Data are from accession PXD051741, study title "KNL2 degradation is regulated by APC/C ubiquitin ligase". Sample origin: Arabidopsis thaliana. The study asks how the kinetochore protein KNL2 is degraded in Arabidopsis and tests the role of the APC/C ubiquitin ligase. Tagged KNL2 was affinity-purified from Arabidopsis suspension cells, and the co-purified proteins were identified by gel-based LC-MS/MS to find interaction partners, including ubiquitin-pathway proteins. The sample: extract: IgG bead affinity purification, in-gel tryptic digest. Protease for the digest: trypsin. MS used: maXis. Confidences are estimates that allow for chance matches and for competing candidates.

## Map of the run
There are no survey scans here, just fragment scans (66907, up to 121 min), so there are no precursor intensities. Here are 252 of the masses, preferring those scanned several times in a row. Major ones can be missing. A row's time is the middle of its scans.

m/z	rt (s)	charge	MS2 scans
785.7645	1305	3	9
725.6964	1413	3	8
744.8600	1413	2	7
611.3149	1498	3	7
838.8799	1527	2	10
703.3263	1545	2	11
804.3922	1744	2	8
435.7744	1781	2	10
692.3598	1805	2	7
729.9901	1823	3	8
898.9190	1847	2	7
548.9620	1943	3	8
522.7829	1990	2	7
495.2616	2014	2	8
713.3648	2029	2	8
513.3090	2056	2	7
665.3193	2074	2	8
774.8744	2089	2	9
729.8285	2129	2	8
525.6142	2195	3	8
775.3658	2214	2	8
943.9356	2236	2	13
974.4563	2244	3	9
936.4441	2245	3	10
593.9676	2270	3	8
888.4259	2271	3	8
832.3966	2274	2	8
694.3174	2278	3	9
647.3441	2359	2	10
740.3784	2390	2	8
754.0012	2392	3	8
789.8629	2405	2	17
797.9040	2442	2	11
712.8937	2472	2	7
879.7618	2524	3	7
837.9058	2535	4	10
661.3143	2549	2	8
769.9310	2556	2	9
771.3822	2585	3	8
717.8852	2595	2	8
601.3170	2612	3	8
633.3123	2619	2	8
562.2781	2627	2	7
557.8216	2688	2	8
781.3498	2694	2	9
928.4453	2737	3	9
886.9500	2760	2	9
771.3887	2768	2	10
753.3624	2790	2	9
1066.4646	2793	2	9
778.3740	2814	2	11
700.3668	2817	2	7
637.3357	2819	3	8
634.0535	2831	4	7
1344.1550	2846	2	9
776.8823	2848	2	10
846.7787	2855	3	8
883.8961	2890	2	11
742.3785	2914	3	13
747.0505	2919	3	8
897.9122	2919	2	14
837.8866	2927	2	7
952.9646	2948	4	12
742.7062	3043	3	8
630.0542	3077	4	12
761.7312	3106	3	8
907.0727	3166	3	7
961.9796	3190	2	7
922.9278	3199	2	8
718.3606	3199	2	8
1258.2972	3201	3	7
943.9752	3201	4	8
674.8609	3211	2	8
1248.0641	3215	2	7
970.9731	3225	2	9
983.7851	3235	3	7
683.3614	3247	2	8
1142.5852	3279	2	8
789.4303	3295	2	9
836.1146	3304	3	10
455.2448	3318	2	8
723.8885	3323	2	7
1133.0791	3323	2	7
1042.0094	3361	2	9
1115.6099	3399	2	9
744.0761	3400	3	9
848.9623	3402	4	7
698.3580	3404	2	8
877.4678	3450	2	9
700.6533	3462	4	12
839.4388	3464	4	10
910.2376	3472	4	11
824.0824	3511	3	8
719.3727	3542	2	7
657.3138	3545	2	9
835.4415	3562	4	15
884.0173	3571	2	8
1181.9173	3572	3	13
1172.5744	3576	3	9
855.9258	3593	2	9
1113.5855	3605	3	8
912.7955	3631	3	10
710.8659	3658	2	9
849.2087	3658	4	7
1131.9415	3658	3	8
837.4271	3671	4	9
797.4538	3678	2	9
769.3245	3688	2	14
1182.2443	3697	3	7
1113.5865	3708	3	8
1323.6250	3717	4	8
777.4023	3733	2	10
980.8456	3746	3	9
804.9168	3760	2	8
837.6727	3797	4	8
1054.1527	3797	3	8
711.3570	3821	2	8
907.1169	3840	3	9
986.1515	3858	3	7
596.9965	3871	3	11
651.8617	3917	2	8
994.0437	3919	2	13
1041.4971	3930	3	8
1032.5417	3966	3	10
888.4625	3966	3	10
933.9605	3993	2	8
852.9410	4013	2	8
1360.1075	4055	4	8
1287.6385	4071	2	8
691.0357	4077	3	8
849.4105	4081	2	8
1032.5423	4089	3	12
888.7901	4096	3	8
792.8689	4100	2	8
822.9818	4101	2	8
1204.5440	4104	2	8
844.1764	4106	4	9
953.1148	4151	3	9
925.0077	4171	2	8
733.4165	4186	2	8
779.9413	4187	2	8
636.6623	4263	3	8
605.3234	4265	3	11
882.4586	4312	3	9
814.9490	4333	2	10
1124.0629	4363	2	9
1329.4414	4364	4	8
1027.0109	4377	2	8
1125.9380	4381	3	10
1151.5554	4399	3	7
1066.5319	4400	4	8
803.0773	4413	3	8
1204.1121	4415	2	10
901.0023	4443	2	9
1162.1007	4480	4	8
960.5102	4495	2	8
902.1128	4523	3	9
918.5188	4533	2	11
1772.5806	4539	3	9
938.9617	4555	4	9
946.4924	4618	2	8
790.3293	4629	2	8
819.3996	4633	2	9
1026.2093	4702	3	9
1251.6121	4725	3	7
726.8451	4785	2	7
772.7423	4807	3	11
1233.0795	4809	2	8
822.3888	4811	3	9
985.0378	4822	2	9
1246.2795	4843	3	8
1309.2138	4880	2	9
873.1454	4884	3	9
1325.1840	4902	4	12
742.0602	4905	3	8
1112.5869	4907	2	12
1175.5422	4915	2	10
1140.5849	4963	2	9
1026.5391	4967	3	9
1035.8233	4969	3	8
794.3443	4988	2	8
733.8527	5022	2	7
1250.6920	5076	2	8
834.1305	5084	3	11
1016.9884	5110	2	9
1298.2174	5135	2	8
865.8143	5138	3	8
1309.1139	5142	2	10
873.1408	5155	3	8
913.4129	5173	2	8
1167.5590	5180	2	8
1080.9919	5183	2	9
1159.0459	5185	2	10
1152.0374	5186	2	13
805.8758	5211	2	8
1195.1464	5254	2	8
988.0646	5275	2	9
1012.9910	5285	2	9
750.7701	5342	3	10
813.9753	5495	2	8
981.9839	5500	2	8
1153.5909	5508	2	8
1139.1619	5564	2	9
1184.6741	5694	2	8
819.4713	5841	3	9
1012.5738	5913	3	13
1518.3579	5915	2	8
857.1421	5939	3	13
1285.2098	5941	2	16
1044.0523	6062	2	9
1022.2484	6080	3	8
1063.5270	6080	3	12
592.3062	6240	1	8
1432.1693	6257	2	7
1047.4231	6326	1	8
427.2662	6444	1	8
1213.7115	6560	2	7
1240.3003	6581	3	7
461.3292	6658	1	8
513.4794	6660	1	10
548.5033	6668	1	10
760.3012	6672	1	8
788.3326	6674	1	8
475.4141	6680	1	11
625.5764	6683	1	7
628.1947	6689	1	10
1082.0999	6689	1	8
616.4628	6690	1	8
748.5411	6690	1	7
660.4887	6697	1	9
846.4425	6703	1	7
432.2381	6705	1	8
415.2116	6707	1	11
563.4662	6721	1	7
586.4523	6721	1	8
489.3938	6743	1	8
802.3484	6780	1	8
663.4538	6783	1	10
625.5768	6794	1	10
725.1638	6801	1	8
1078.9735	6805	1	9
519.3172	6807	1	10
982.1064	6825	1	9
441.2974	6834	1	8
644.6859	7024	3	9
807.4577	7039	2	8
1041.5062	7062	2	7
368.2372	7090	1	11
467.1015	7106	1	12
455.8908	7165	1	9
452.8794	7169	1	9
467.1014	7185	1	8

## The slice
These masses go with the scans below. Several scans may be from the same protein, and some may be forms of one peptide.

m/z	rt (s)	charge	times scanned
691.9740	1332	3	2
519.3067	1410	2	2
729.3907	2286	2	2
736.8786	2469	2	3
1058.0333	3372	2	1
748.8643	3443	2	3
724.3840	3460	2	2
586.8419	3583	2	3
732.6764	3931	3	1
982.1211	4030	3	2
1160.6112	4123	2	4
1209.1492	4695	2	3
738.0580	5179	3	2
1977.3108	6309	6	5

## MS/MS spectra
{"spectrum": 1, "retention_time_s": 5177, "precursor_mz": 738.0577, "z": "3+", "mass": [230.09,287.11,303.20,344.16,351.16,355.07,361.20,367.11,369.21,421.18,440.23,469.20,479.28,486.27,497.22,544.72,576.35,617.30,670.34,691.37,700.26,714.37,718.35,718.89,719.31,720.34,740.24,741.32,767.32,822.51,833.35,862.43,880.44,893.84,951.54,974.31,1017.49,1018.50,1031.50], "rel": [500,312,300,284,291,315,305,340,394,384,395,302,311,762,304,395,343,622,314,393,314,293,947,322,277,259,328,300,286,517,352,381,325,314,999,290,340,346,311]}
Peak annotations:
y5 617.30
y6 718.35
y9 1017.49
b4 369.21
b8 822.51
b9 951.54
y9 M+1 1018.50
Ranked matches:
- SPAIINLLEIMGELTADQQR (prob. 90%)

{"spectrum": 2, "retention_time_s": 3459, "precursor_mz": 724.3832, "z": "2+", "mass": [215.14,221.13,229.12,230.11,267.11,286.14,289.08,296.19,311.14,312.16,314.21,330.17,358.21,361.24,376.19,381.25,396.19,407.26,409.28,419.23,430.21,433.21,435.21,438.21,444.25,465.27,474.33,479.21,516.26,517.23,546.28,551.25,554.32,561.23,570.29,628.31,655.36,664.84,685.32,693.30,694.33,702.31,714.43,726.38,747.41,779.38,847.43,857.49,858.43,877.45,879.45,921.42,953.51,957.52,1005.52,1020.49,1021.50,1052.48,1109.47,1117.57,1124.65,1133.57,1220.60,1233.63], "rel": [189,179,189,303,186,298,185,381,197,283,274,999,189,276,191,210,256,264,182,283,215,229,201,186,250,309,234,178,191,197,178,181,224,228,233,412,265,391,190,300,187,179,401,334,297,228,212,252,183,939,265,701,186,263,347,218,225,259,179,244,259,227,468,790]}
Peak annotations:
y3 361.24
y4 474.33
y7 877.45
y8 1005.52
y10 1233.63
b2 215.14
b3 330.17
b3-H2O 312.16
int GC[Carbamidomethyl]WL 517.23
Ranked matches:
- TLDLQGC[Carbamidomethyl]WLLTK (prob. 99%)
Further peaks fit a co-eluting peptide: LLSLVDLASDESGK/2 at m/z 723.89, with b3 314.21, y9 921.42, y10 1020.49, y11 1133.57, y12 1220.60

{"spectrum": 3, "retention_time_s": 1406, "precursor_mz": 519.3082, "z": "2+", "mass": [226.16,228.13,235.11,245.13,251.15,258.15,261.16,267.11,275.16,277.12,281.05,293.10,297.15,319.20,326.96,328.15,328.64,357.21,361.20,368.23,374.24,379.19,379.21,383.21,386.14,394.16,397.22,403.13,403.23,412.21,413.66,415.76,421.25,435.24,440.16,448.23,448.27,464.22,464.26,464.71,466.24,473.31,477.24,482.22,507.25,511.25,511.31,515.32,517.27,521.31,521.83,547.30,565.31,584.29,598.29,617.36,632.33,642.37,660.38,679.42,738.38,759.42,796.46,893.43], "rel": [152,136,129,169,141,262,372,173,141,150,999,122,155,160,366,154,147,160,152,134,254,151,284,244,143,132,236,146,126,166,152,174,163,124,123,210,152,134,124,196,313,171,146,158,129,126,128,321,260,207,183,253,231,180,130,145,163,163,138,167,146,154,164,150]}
Peak annotations:
y3 374.24
y4 473.31
b3 379.21
b4 466.24
b5 565.31
y3-NH3 357.21
b3-H2O 361.20
b4-H2O 448.23
b5-H2O 547.30
Ranked matches:
- HLQSVVNLK (prob. 99%)

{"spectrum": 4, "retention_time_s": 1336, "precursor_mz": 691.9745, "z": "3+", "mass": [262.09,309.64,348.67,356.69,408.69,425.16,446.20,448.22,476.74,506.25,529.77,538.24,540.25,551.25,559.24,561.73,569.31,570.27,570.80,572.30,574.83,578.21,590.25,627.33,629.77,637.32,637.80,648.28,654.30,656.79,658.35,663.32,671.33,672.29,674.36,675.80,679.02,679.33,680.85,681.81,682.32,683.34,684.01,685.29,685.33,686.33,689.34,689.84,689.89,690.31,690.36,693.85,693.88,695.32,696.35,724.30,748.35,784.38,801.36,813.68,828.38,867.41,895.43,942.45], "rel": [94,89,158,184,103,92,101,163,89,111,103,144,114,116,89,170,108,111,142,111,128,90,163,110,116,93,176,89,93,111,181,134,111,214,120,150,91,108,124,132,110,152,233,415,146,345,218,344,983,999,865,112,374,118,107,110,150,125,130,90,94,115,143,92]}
Peak annotations:
y5 685.29
y7 895.43
y7(2+) 448.22
y8(2+) 476.74
y12(2+) 675.80
b11(2+) 561.73
b12(2+) 590.25
b14(2+) 695.32
b13-H2O(2+) 629.77
Ranked matches:
- GFHAHSSPEDGGPIYNTC[Carbamidomethyl]K (prob. 60%)

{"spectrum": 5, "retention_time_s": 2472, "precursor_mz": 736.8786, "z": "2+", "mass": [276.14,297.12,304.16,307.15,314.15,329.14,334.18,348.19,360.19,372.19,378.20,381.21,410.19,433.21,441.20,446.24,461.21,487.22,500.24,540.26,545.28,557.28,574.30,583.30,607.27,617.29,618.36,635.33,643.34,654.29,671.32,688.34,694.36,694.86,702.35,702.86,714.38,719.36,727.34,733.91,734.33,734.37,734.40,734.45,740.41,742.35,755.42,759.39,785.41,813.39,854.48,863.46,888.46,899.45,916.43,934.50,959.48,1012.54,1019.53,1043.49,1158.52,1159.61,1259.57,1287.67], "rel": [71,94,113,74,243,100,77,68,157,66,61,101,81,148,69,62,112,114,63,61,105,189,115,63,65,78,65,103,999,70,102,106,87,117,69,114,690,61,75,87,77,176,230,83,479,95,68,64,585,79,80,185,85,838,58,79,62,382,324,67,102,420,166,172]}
Peak annotations:
y2 304.16
y5 643.34
y6 714.38
y7 785.41
y8 899.45
y9 1012.54
y10 1159.61
y11 1287.67
b3 314.15
b4 461.21
b5 574.30
b6 688.34
y11-H2O(2+) 635.33
b3-NH3 297.12
b5-NH3 557.28
b6-NH3 671.32
b7-NH3 742.35
b8-NH3 813.39
int QF 276.14
int FLNA 446.24
Ranked matches:
- GQQFLNAAPLEER (prob. 99%)

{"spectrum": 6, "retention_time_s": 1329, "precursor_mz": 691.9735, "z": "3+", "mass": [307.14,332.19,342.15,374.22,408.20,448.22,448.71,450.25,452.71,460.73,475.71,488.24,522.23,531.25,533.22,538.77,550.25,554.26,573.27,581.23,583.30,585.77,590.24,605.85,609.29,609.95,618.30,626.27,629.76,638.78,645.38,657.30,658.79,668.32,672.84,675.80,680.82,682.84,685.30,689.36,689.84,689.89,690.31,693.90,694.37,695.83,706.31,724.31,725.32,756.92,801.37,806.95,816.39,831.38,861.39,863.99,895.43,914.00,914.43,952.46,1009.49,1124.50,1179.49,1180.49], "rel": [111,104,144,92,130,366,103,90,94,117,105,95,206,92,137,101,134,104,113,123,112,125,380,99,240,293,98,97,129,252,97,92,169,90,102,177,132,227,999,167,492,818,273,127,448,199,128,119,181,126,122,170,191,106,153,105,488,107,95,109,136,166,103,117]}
Peak annotations:
y2 307.14
y3 408.20
y4 522.23
y5 685.30
y7 895.43
y7(2+) 448.22
y8 952.46
y9 1009.49
y10 1124.50
y12(2+) 675.80
b3 342.15
b5 550.25
b7 724.31
b9(2+) 475.71
b10(2+) 533.22
b12 1179.49
b12(2+) 590.24
b13(2+) 638.78
b7-H2O 706.31
b12-H2O(2+) 581.23
b13-H2O(2+) 629.76
b12 M+1 1180.49
Ranked matches:
- GFHAHSSPEDGGPIYNTC[Carbamidomethyl]K (prob. 99%)

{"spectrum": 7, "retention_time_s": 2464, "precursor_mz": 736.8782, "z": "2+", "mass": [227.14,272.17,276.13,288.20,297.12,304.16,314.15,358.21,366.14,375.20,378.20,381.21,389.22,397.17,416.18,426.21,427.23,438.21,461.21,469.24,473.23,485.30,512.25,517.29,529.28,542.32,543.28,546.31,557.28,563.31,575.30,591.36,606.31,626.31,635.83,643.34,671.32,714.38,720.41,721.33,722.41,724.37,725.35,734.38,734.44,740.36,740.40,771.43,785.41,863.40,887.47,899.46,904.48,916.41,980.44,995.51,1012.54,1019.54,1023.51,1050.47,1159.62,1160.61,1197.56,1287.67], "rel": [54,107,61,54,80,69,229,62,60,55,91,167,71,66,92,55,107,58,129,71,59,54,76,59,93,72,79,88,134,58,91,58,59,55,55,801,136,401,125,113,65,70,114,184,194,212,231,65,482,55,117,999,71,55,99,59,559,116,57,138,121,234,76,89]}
The same precursor as scan 5 and at about the same time. The peaks in common include scan 5's b4, y2, y5, y6, y7, y8, y9 and y11.
Peak annotations:
y2 304.16
y5 643.34
y6 714.38
y7 785.41
y8 899.46
y9 1012.54
y11 1287.67
b3 314.15
b4 461.21
y3-NH3 416.18
y5-NH3 626.31
y9-NH3 995.51
y11-NH3(2+) 635.83
b3-NH3 297.12
b5-NH3 557.28
int FLN 375.20
int QFL 389.22
Ranked matches:
- GQQFLNAAPLEER (prob. 99%)

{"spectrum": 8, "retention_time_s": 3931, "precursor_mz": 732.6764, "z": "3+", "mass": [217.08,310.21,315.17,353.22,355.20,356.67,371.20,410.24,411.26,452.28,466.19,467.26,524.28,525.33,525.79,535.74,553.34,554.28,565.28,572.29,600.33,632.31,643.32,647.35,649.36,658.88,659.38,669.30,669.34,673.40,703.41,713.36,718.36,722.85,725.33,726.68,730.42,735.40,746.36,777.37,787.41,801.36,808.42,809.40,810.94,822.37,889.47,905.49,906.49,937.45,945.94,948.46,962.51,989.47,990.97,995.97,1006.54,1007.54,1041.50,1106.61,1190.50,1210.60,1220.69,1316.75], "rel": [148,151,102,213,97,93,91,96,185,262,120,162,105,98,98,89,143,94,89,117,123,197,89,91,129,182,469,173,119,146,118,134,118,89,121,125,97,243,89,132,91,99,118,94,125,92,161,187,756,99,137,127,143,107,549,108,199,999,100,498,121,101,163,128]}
Peak annotations:
y4 554.28
y5 669.30
y7(2+) 466.19
y10 1190.50
y13(2+) 777.37
b2 217.08
b17(2+) 945.94
parent-H2O(3+) 726.68
Ranked matches:
- SESPLELHIATSMMDTFMR (prob. 90%)

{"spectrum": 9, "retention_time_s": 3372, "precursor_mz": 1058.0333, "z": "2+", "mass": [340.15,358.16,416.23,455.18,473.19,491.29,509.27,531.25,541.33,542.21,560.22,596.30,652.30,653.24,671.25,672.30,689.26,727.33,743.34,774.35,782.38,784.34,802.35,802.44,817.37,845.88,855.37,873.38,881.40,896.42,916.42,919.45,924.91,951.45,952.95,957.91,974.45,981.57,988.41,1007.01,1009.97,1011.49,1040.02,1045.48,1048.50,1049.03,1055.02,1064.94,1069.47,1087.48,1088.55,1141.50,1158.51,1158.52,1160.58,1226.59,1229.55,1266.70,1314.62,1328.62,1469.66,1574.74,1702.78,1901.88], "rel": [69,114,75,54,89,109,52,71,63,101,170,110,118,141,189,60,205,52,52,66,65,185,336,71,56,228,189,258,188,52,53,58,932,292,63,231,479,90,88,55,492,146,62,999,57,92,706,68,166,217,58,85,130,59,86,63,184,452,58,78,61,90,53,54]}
Peak annotations:
y4 509.27
y5 596.30
y11 1226.59
y14 1574.74
y16 1702.78
b6 541.33
b8 802.44
parent-H2O(2+) 1049.03
Ranked matches:
- LVLSGANFSAETESLSFTNK (prob. 90%)

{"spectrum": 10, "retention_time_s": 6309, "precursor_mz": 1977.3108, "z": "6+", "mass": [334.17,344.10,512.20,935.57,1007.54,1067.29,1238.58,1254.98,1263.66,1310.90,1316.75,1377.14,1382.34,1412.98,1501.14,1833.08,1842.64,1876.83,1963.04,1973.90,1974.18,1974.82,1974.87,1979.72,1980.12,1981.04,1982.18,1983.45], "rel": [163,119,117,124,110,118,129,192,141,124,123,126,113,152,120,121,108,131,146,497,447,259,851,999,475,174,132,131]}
Peak annotations: none
Ranked matches: no peptide assigned

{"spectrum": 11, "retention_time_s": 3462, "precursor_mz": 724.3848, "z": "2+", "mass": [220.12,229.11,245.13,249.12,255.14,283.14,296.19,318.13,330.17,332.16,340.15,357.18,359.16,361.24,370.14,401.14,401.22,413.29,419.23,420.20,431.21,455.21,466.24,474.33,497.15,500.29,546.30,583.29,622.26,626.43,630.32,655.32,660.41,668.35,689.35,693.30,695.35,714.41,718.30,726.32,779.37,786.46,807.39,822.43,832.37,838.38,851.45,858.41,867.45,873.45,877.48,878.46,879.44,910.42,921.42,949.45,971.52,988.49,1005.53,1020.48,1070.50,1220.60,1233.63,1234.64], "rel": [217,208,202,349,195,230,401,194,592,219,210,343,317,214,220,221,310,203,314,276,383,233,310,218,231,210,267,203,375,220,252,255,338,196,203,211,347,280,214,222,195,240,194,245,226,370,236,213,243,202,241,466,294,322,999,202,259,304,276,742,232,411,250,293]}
Same precursor as scan 2 and at about the same time. The peaks in common include that scan's b3, y3, y4, y8 and y10.
Peak annotations:
y3 361.24
y4 474.33
y5 660.41
y8 1005.53
y10 1233.63
b3 330.17
y8-NH3 988.49
b9-NH3 1070.50
y10 M+1 1234.64
Ranked matches:
- TLDLQGC[Carbamidomethyl]WLLTK (prob. 90%)
Further peaks fit a co-eluting peptide: LLSLVDLASDESGK/2 at m/z 723.89, with y7 693.30, y9 921.42, y10 1020.48, y12 1220.60

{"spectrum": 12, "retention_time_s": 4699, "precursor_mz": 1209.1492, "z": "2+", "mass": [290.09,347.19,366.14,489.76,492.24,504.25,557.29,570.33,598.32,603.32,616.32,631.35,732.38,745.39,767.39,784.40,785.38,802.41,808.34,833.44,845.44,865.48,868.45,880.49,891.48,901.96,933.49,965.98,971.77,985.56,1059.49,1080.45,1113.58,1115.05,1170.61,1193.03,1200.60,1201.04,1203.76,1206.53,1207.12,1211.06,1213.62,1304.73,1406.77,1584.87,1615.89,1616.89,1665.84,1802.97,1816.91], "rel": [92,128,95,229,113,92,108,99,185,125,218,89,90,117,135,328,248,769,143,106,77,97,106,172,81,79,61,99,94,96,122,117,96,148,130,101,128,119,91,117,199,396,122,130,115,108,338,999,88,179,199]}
Peak annotations:
y6 732.38
y7 833.44
y12 1304.73
y15 1615.89
b6 616.32
b7 802.41
b10 1113.58
b11 1170.61
b15 1584.87
b6-H2O 598.32
b7-H2O 784.40
b7-NH3 785.38
Ranked matches:
- INSSTLWPITGLTSLTELDLSR (prob. 90%)

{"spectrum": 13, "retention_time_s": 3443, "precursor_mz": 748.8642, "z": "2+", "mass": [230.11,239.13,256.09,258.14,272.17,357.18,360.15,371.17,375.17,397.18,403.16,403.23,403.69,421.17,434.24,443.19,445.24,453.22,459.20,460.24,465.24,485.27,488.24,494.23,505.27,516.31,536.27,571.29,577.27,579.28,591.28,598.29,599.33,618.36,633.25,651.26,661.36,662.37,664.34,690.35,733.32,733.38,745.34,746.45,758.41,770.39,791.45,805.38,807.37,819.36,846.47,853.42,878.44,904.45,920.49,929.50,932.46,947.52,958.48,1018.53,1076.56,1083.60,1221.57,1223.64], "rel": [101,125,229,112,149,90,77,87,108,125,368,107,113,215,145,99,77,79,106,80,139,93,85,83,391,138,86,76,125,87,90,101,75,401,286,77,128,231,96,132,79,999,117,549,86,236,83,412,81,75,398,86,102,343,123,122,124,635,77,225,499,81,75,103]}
Peak annotations:
y4 434.24
y5 505.27
y6 618.36
y7 733.38
y8 846.47
y9 947.52
y10 1076.56
b4 421.17
b6 651.26
y9-H2O 929.50
b3-H2O 256.09
b4-H2O 403.16
b6-H2O 633.25
Ranked matches:
- [Acetyl]-GSSFETIDIATSAR (prob. 99%)

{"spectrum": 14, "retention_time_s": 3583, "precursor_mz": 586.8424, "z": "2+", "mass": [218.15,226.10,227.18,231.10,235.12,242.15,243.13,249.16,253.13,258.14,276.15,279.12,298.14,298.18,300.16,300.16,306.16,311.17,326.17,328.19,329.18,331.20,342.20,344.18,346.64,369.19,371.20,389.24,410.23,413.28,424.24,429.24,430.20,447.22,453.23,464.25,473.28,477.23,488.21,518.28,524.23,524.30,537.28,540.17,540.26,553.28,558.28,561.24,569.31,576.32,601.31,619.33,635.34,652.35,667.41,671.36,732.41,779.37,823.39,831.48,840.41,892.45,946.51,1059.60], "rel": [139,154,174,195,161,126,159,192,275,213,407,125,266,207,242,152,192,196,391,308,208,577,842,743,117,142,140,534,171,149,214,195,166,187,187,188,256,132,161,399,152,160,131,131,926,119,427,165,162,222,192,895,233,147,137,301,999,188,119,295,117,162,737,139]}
Peak annotations:
y2 276.15
y3 389.24
y4 518.28
y5 619.33
y6 732.41
y7 831.48
y8 946.51
y9 1059.60
b2 227.18
b3 342.20
y2-H2O 258.14
y5-H2O 601.31
int LTE-H2O 326.17
int LDV 328.19
int LTE 344.18
int DVLT 429.24
Ranked matches:
- LLDVLTELEK (prob. 99%)

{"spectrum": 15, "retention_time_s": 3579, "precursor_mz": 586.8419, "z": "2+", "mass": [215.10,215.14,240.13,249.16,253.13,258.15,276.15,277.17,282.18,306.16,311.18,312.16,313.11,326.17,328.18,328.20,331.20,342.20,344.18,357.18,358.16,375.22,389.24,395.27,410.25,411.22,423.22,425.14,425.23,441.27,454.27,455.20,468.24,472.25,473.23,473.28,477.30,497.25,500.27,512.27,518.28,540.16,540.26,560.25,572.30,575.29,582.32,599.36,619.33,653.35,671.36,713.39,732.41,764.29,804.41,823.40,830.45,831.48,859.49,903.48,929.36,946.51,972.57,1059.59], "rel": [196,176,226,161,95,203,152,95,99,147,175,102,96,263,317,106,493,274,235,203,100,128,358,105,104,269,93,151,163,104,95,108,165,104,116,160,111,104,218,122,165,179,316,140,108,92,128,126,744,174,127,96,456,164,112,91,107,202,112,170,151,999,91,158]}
The same precursor as scan 14 and at about the same time. Shared peaks include that scan's y2, y3, y4, y5, y6, y7, y8 and y9.
Peak annotations:
y2 276.15
y3 389.24
y4 518.28
y5 619.33
y6 732.41
y7 831.48
y8 946.51
y9 1059.59
b3 342.20
b4 441.27
y2-H2O 258.15
y4-H2O 500.27
int LDV 328.18
int LTE 344.18
Ranked matches:
- LLDVLTELEK (prob. 99%)

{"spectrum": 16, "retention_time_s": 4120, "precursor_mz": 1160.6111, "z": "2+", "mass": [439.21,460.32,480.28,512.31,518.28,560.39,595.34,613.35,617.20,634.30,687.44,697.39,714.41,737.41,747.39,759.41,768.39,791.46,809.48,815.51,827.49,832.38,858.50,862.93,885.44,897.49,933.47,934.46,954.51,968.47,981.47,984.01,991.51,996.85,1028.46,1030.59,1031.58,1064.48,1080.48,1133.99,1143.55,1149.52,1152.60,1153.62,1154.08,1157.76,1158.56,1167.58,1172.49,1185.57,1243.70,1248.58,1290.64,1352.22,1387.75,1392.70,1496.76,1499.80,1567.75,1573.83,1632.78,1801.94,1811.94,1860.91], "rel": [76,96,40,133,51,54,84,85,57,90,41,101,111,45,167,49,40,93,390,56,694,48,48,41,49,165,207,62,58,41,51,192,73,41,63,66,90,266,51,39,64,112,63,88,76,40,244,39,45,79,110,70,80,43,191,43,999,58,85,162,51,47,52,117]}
Peak annotations:
y4 460.32
y7 687.44
y8 815.51
y10 1030.59
y12 1243.70
y14 1387.75
y15 1573.83
y17 1801.94
b5 634.30
b6 747.39
b7 933.47
b11 1290.64
b17 1860.91
y12-H2O(2+) 613.35
Ranked matches:
- LEYLDIWGSNVTNQGAVSILK (prob. 90%)

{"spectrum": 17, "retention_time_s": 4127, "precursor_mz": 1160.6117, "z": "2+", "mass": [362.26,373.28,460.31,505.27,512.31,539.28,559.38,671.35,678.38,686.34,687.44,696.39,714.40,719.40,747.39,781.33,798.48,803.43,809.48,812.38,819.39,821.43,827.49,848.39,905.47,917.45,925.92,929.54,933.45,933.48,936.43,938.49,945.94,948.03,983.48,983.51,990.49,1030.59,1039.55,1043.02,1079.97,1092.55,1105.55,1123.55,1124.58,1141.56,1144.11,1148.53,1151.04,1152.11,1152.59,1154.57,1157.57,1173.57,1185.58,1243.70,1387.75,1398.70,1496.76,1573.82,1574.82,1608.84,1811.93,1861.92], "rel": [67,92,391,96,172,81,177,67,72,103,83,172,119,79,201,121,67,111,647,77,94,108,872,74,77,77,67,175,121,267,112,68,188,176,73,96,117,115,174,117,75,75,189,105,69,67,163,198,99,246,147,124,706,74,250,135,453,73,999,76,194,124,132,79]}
The same precursor as scan 16 and at about the same time. The peaks in common include that scan's b6, b7, y4, y7, y10, y12, y14 and y15.
Peak annotations:
y3 373.28
y4 460.31
y5 559.38
y7 687.44
y9 929.54
y10 1030.59
y12 1243.70
y14 1387.75
y15 1573.82
y19(2+) 1039.55
b6 747.39
b7 933.48
b8 990.49
y8-NH3 798.48
b10-H2O 1173.57
a6 719.40
parent-NH3(2+) 1152.11
int YLDI 505.27
Ranked matches:
- LEYLDIWGSNVTNQGAVSILK (prob. 99%)

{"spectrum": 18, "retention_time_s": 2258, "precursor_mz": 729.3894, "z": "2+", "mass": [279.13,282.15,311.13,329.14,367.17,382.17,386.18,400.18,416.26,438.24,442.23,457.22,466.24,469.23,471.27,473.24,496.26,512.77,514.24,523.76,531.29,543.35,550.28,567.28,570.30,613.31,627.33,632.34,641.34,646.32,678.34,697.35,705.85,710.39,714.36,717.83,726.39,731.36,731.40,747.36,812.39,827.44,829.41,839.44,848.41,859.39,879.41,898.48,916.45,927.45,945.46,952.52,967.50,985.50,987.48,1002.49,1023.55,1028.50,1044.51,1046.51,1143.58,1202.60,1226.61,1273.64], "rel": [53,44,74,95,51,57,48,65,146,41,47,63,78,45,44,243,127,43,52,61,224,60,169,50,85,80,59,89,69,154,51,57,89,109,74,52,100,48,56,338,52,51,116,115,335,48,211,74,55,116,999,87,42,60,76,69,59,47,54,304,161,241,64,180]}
Peak annotations:
y4 496.26
y6 710.39
y7 839.44
y8 952.52
y9 1023.55
Ranked matches:
- FSSLALETIPSHR (prob. 90%)
Further peaks fit a co-eluting peptide: ASSTALFTHAGVTPTTDDQIR/3 at m/z 730.37, with y3 416.26, y4 531.29, y5 646.32, y6 747.36, y7 848.41, b9 916.45, y8 945.46, b10 987.48, b11 1044.51, y9 1046.51, b12 1143.58, y11 1202.60, y12 1273.64

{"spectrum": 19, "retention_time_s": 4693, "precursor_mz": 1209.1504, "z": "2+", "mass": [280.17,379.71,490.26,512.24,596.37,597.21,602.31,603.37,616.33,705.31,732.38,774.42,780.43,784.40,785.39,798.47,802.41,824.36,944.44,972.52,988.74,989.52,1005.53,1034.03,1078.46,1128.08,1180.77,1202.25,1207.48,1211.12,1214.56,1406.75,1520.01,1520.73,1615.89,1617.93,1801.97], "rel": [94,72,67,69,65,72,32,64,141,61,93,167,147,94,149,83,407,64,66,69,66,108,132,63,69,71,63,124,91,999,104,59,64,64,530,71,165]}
Same precursor as scan 12 and at about the same time. Shared peaks include that scan's b6, b7, y6 and y15.
Peak annotations:
y4 490.26
y6 732.38
y15 1615.89
y16 1801.97
b6 616.33
b7 802.41
b7-H2O 784.40
b7-NH3 785.39
a7 774.42
Ranked matches:
- INSSTLWPITGLTSLTELDLSR (prob. 60%)

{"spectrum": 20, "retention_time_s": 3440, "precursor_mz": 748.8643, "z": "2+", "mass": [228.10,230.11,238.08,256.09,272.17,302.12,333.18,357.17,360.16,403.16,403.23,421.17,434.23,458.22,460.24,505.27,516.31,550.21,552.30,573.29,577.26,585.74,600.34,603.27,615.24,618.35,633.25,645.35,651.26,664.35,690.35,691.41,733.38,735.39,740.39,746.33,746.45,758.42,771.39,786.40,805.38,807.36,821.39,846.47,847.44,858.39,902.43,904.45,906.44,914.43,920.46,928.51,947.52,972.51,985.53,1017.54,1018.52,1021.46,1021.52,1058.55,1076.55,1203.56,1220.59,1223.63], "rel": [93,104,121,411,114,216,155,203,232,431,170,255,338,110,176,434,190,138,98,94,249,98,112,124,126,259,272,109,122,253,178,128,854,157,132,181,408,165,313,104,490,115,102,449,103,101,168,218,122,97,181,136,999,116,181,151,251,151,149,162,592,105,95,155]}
The same precursor as scan 13 and at about the same time. Shared peaks include scan 13's b6, y4, y5, y6, y7, y8, y9 and y10.
Peak annotations:
y3 333.18
y4 434.23
y5 505.27
y6 618.35
y7 733.38
y8 846.47
y9 947.52
y10 1076.55
y11 1223.63
b4 421.17
b5 550.21
b6 651.26
y6-H2O 600.34
y10-H2O 1058.55
y13-H2O(2+) 690.35
b3-H2O 256.09
b4-H2O 403.16
b6-H2O 633.25
b7-H2O 746.33
Ranked matches:
- [Acetyl]-GSSFETIDIATSAR (prob. 99%)

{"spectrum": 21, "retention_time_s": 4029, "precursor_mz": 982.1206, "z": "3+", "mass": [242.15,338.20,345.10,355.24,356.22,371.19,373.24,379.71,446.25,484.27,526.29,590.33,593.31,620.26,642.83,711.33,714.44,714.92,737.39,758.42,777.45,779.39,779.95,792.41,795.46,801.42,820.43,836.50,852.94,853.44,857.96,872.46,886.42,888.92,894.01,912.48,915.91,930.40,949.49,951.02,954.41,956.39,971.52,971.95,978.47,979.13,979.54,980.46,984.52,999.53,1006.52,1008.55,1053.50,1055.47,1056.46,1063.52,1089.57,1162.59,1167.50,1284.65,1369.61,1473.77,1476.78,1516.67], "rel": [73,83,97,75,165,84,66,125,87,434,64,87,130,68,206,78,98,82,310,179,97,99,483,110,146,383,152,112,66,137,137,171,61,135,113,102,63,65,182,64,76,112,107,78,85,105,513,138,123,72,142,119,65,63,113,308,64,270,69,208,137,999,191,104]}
Peak annotations:
y6 758.42
y6(2+) 379.71
y7 872.46
y8 971.52
y11 1284.65
y11(2+) 642.83
y15(2+) 888.92
y6-NH3(2+) 371.19
Ranked matches:
- NYTEELSSMISFEEPESVNENNLIR (prob. 60%)
Further peaks fit a co-eluting peptide: ANFIFWQVYDDTTEGR/2 at m/z 981.46, with b5 593.31, b6 779.39, y8 956.39, b8 1006.52, y9 1055.47, y12 1516.67

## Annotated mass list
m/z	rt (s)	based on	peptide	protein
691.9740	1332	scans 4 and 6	GFHAHSSPEDGGPIYNTC[Carbamidomethyl]K	AMSH1
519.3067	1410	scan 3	HLQSVVNLK	Leucine-rich repeat (LRR) family protein (Q8L4C7)
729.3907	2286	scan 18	FSSLALETIPSHR	AMSH1
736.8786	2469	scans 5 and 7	GQQFLNAAPLEER	AMSH1
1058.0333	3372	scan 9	LVLSGANFSAETESLSFTNK	Leucine-rich repeat (LRR) family protein (Q8L4C7)
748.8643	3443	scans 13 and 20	[Acetyl]-GSSFETIDIATSAR	AMSH1
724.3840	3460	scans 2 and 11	TLDLQGC[Carbamidomethyl]WLLTK	Leucine-rich repeat (LRR) family protein (Q8L4C7)
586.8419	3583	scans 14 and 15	LLDVLTELEK	AMSH1
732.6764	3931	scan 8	SESPLELHIATSMMDTFMR	AMSH1
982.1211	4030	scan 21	NYTEELSSMISFEEPESVNENNLIR (uncertain)	AMSH1, if the peptide is right
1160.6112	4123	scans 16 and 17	LEYLDIWGSNVTNQGAVSILK	Leucine-rich repeat (LRR) family protein (Q8L4C7)
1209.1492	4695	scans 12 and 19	INSSTLWPITGLTSLTELDLSR	Leucine-rich repeat (LRR) family protein (Q8L4C7)
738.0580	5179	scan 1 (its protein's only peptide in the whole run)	SPAIINLLEIMGELTADQQR	UPL3 (rests on one peptide)
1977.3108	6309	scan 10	unlabelled	-

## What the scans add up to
- Scans 2, 3, 9, 11, 12, 16 and 17: 5 peptides of Leucine-rich repeat (LRR) family protein (At4g23830, Q8L4C7). These scans cover residues 99-120, 131-139, 186-206, 255-274 and 484-495 of its 597 residues. Scan 19 may belong here too.
- Scans 5, 6, 7, 8, 13, 14, 15, 18 and 20: 6 peptides of AMSH-like ubiquitin thioesterase 1 (AMSH1, Q8VYB5). These scans cover residues 2-15, 58-70, 87-96, 160-172, 327-345 and 473-491 of its 507 residues. Scans 4 and 21 may belong here too.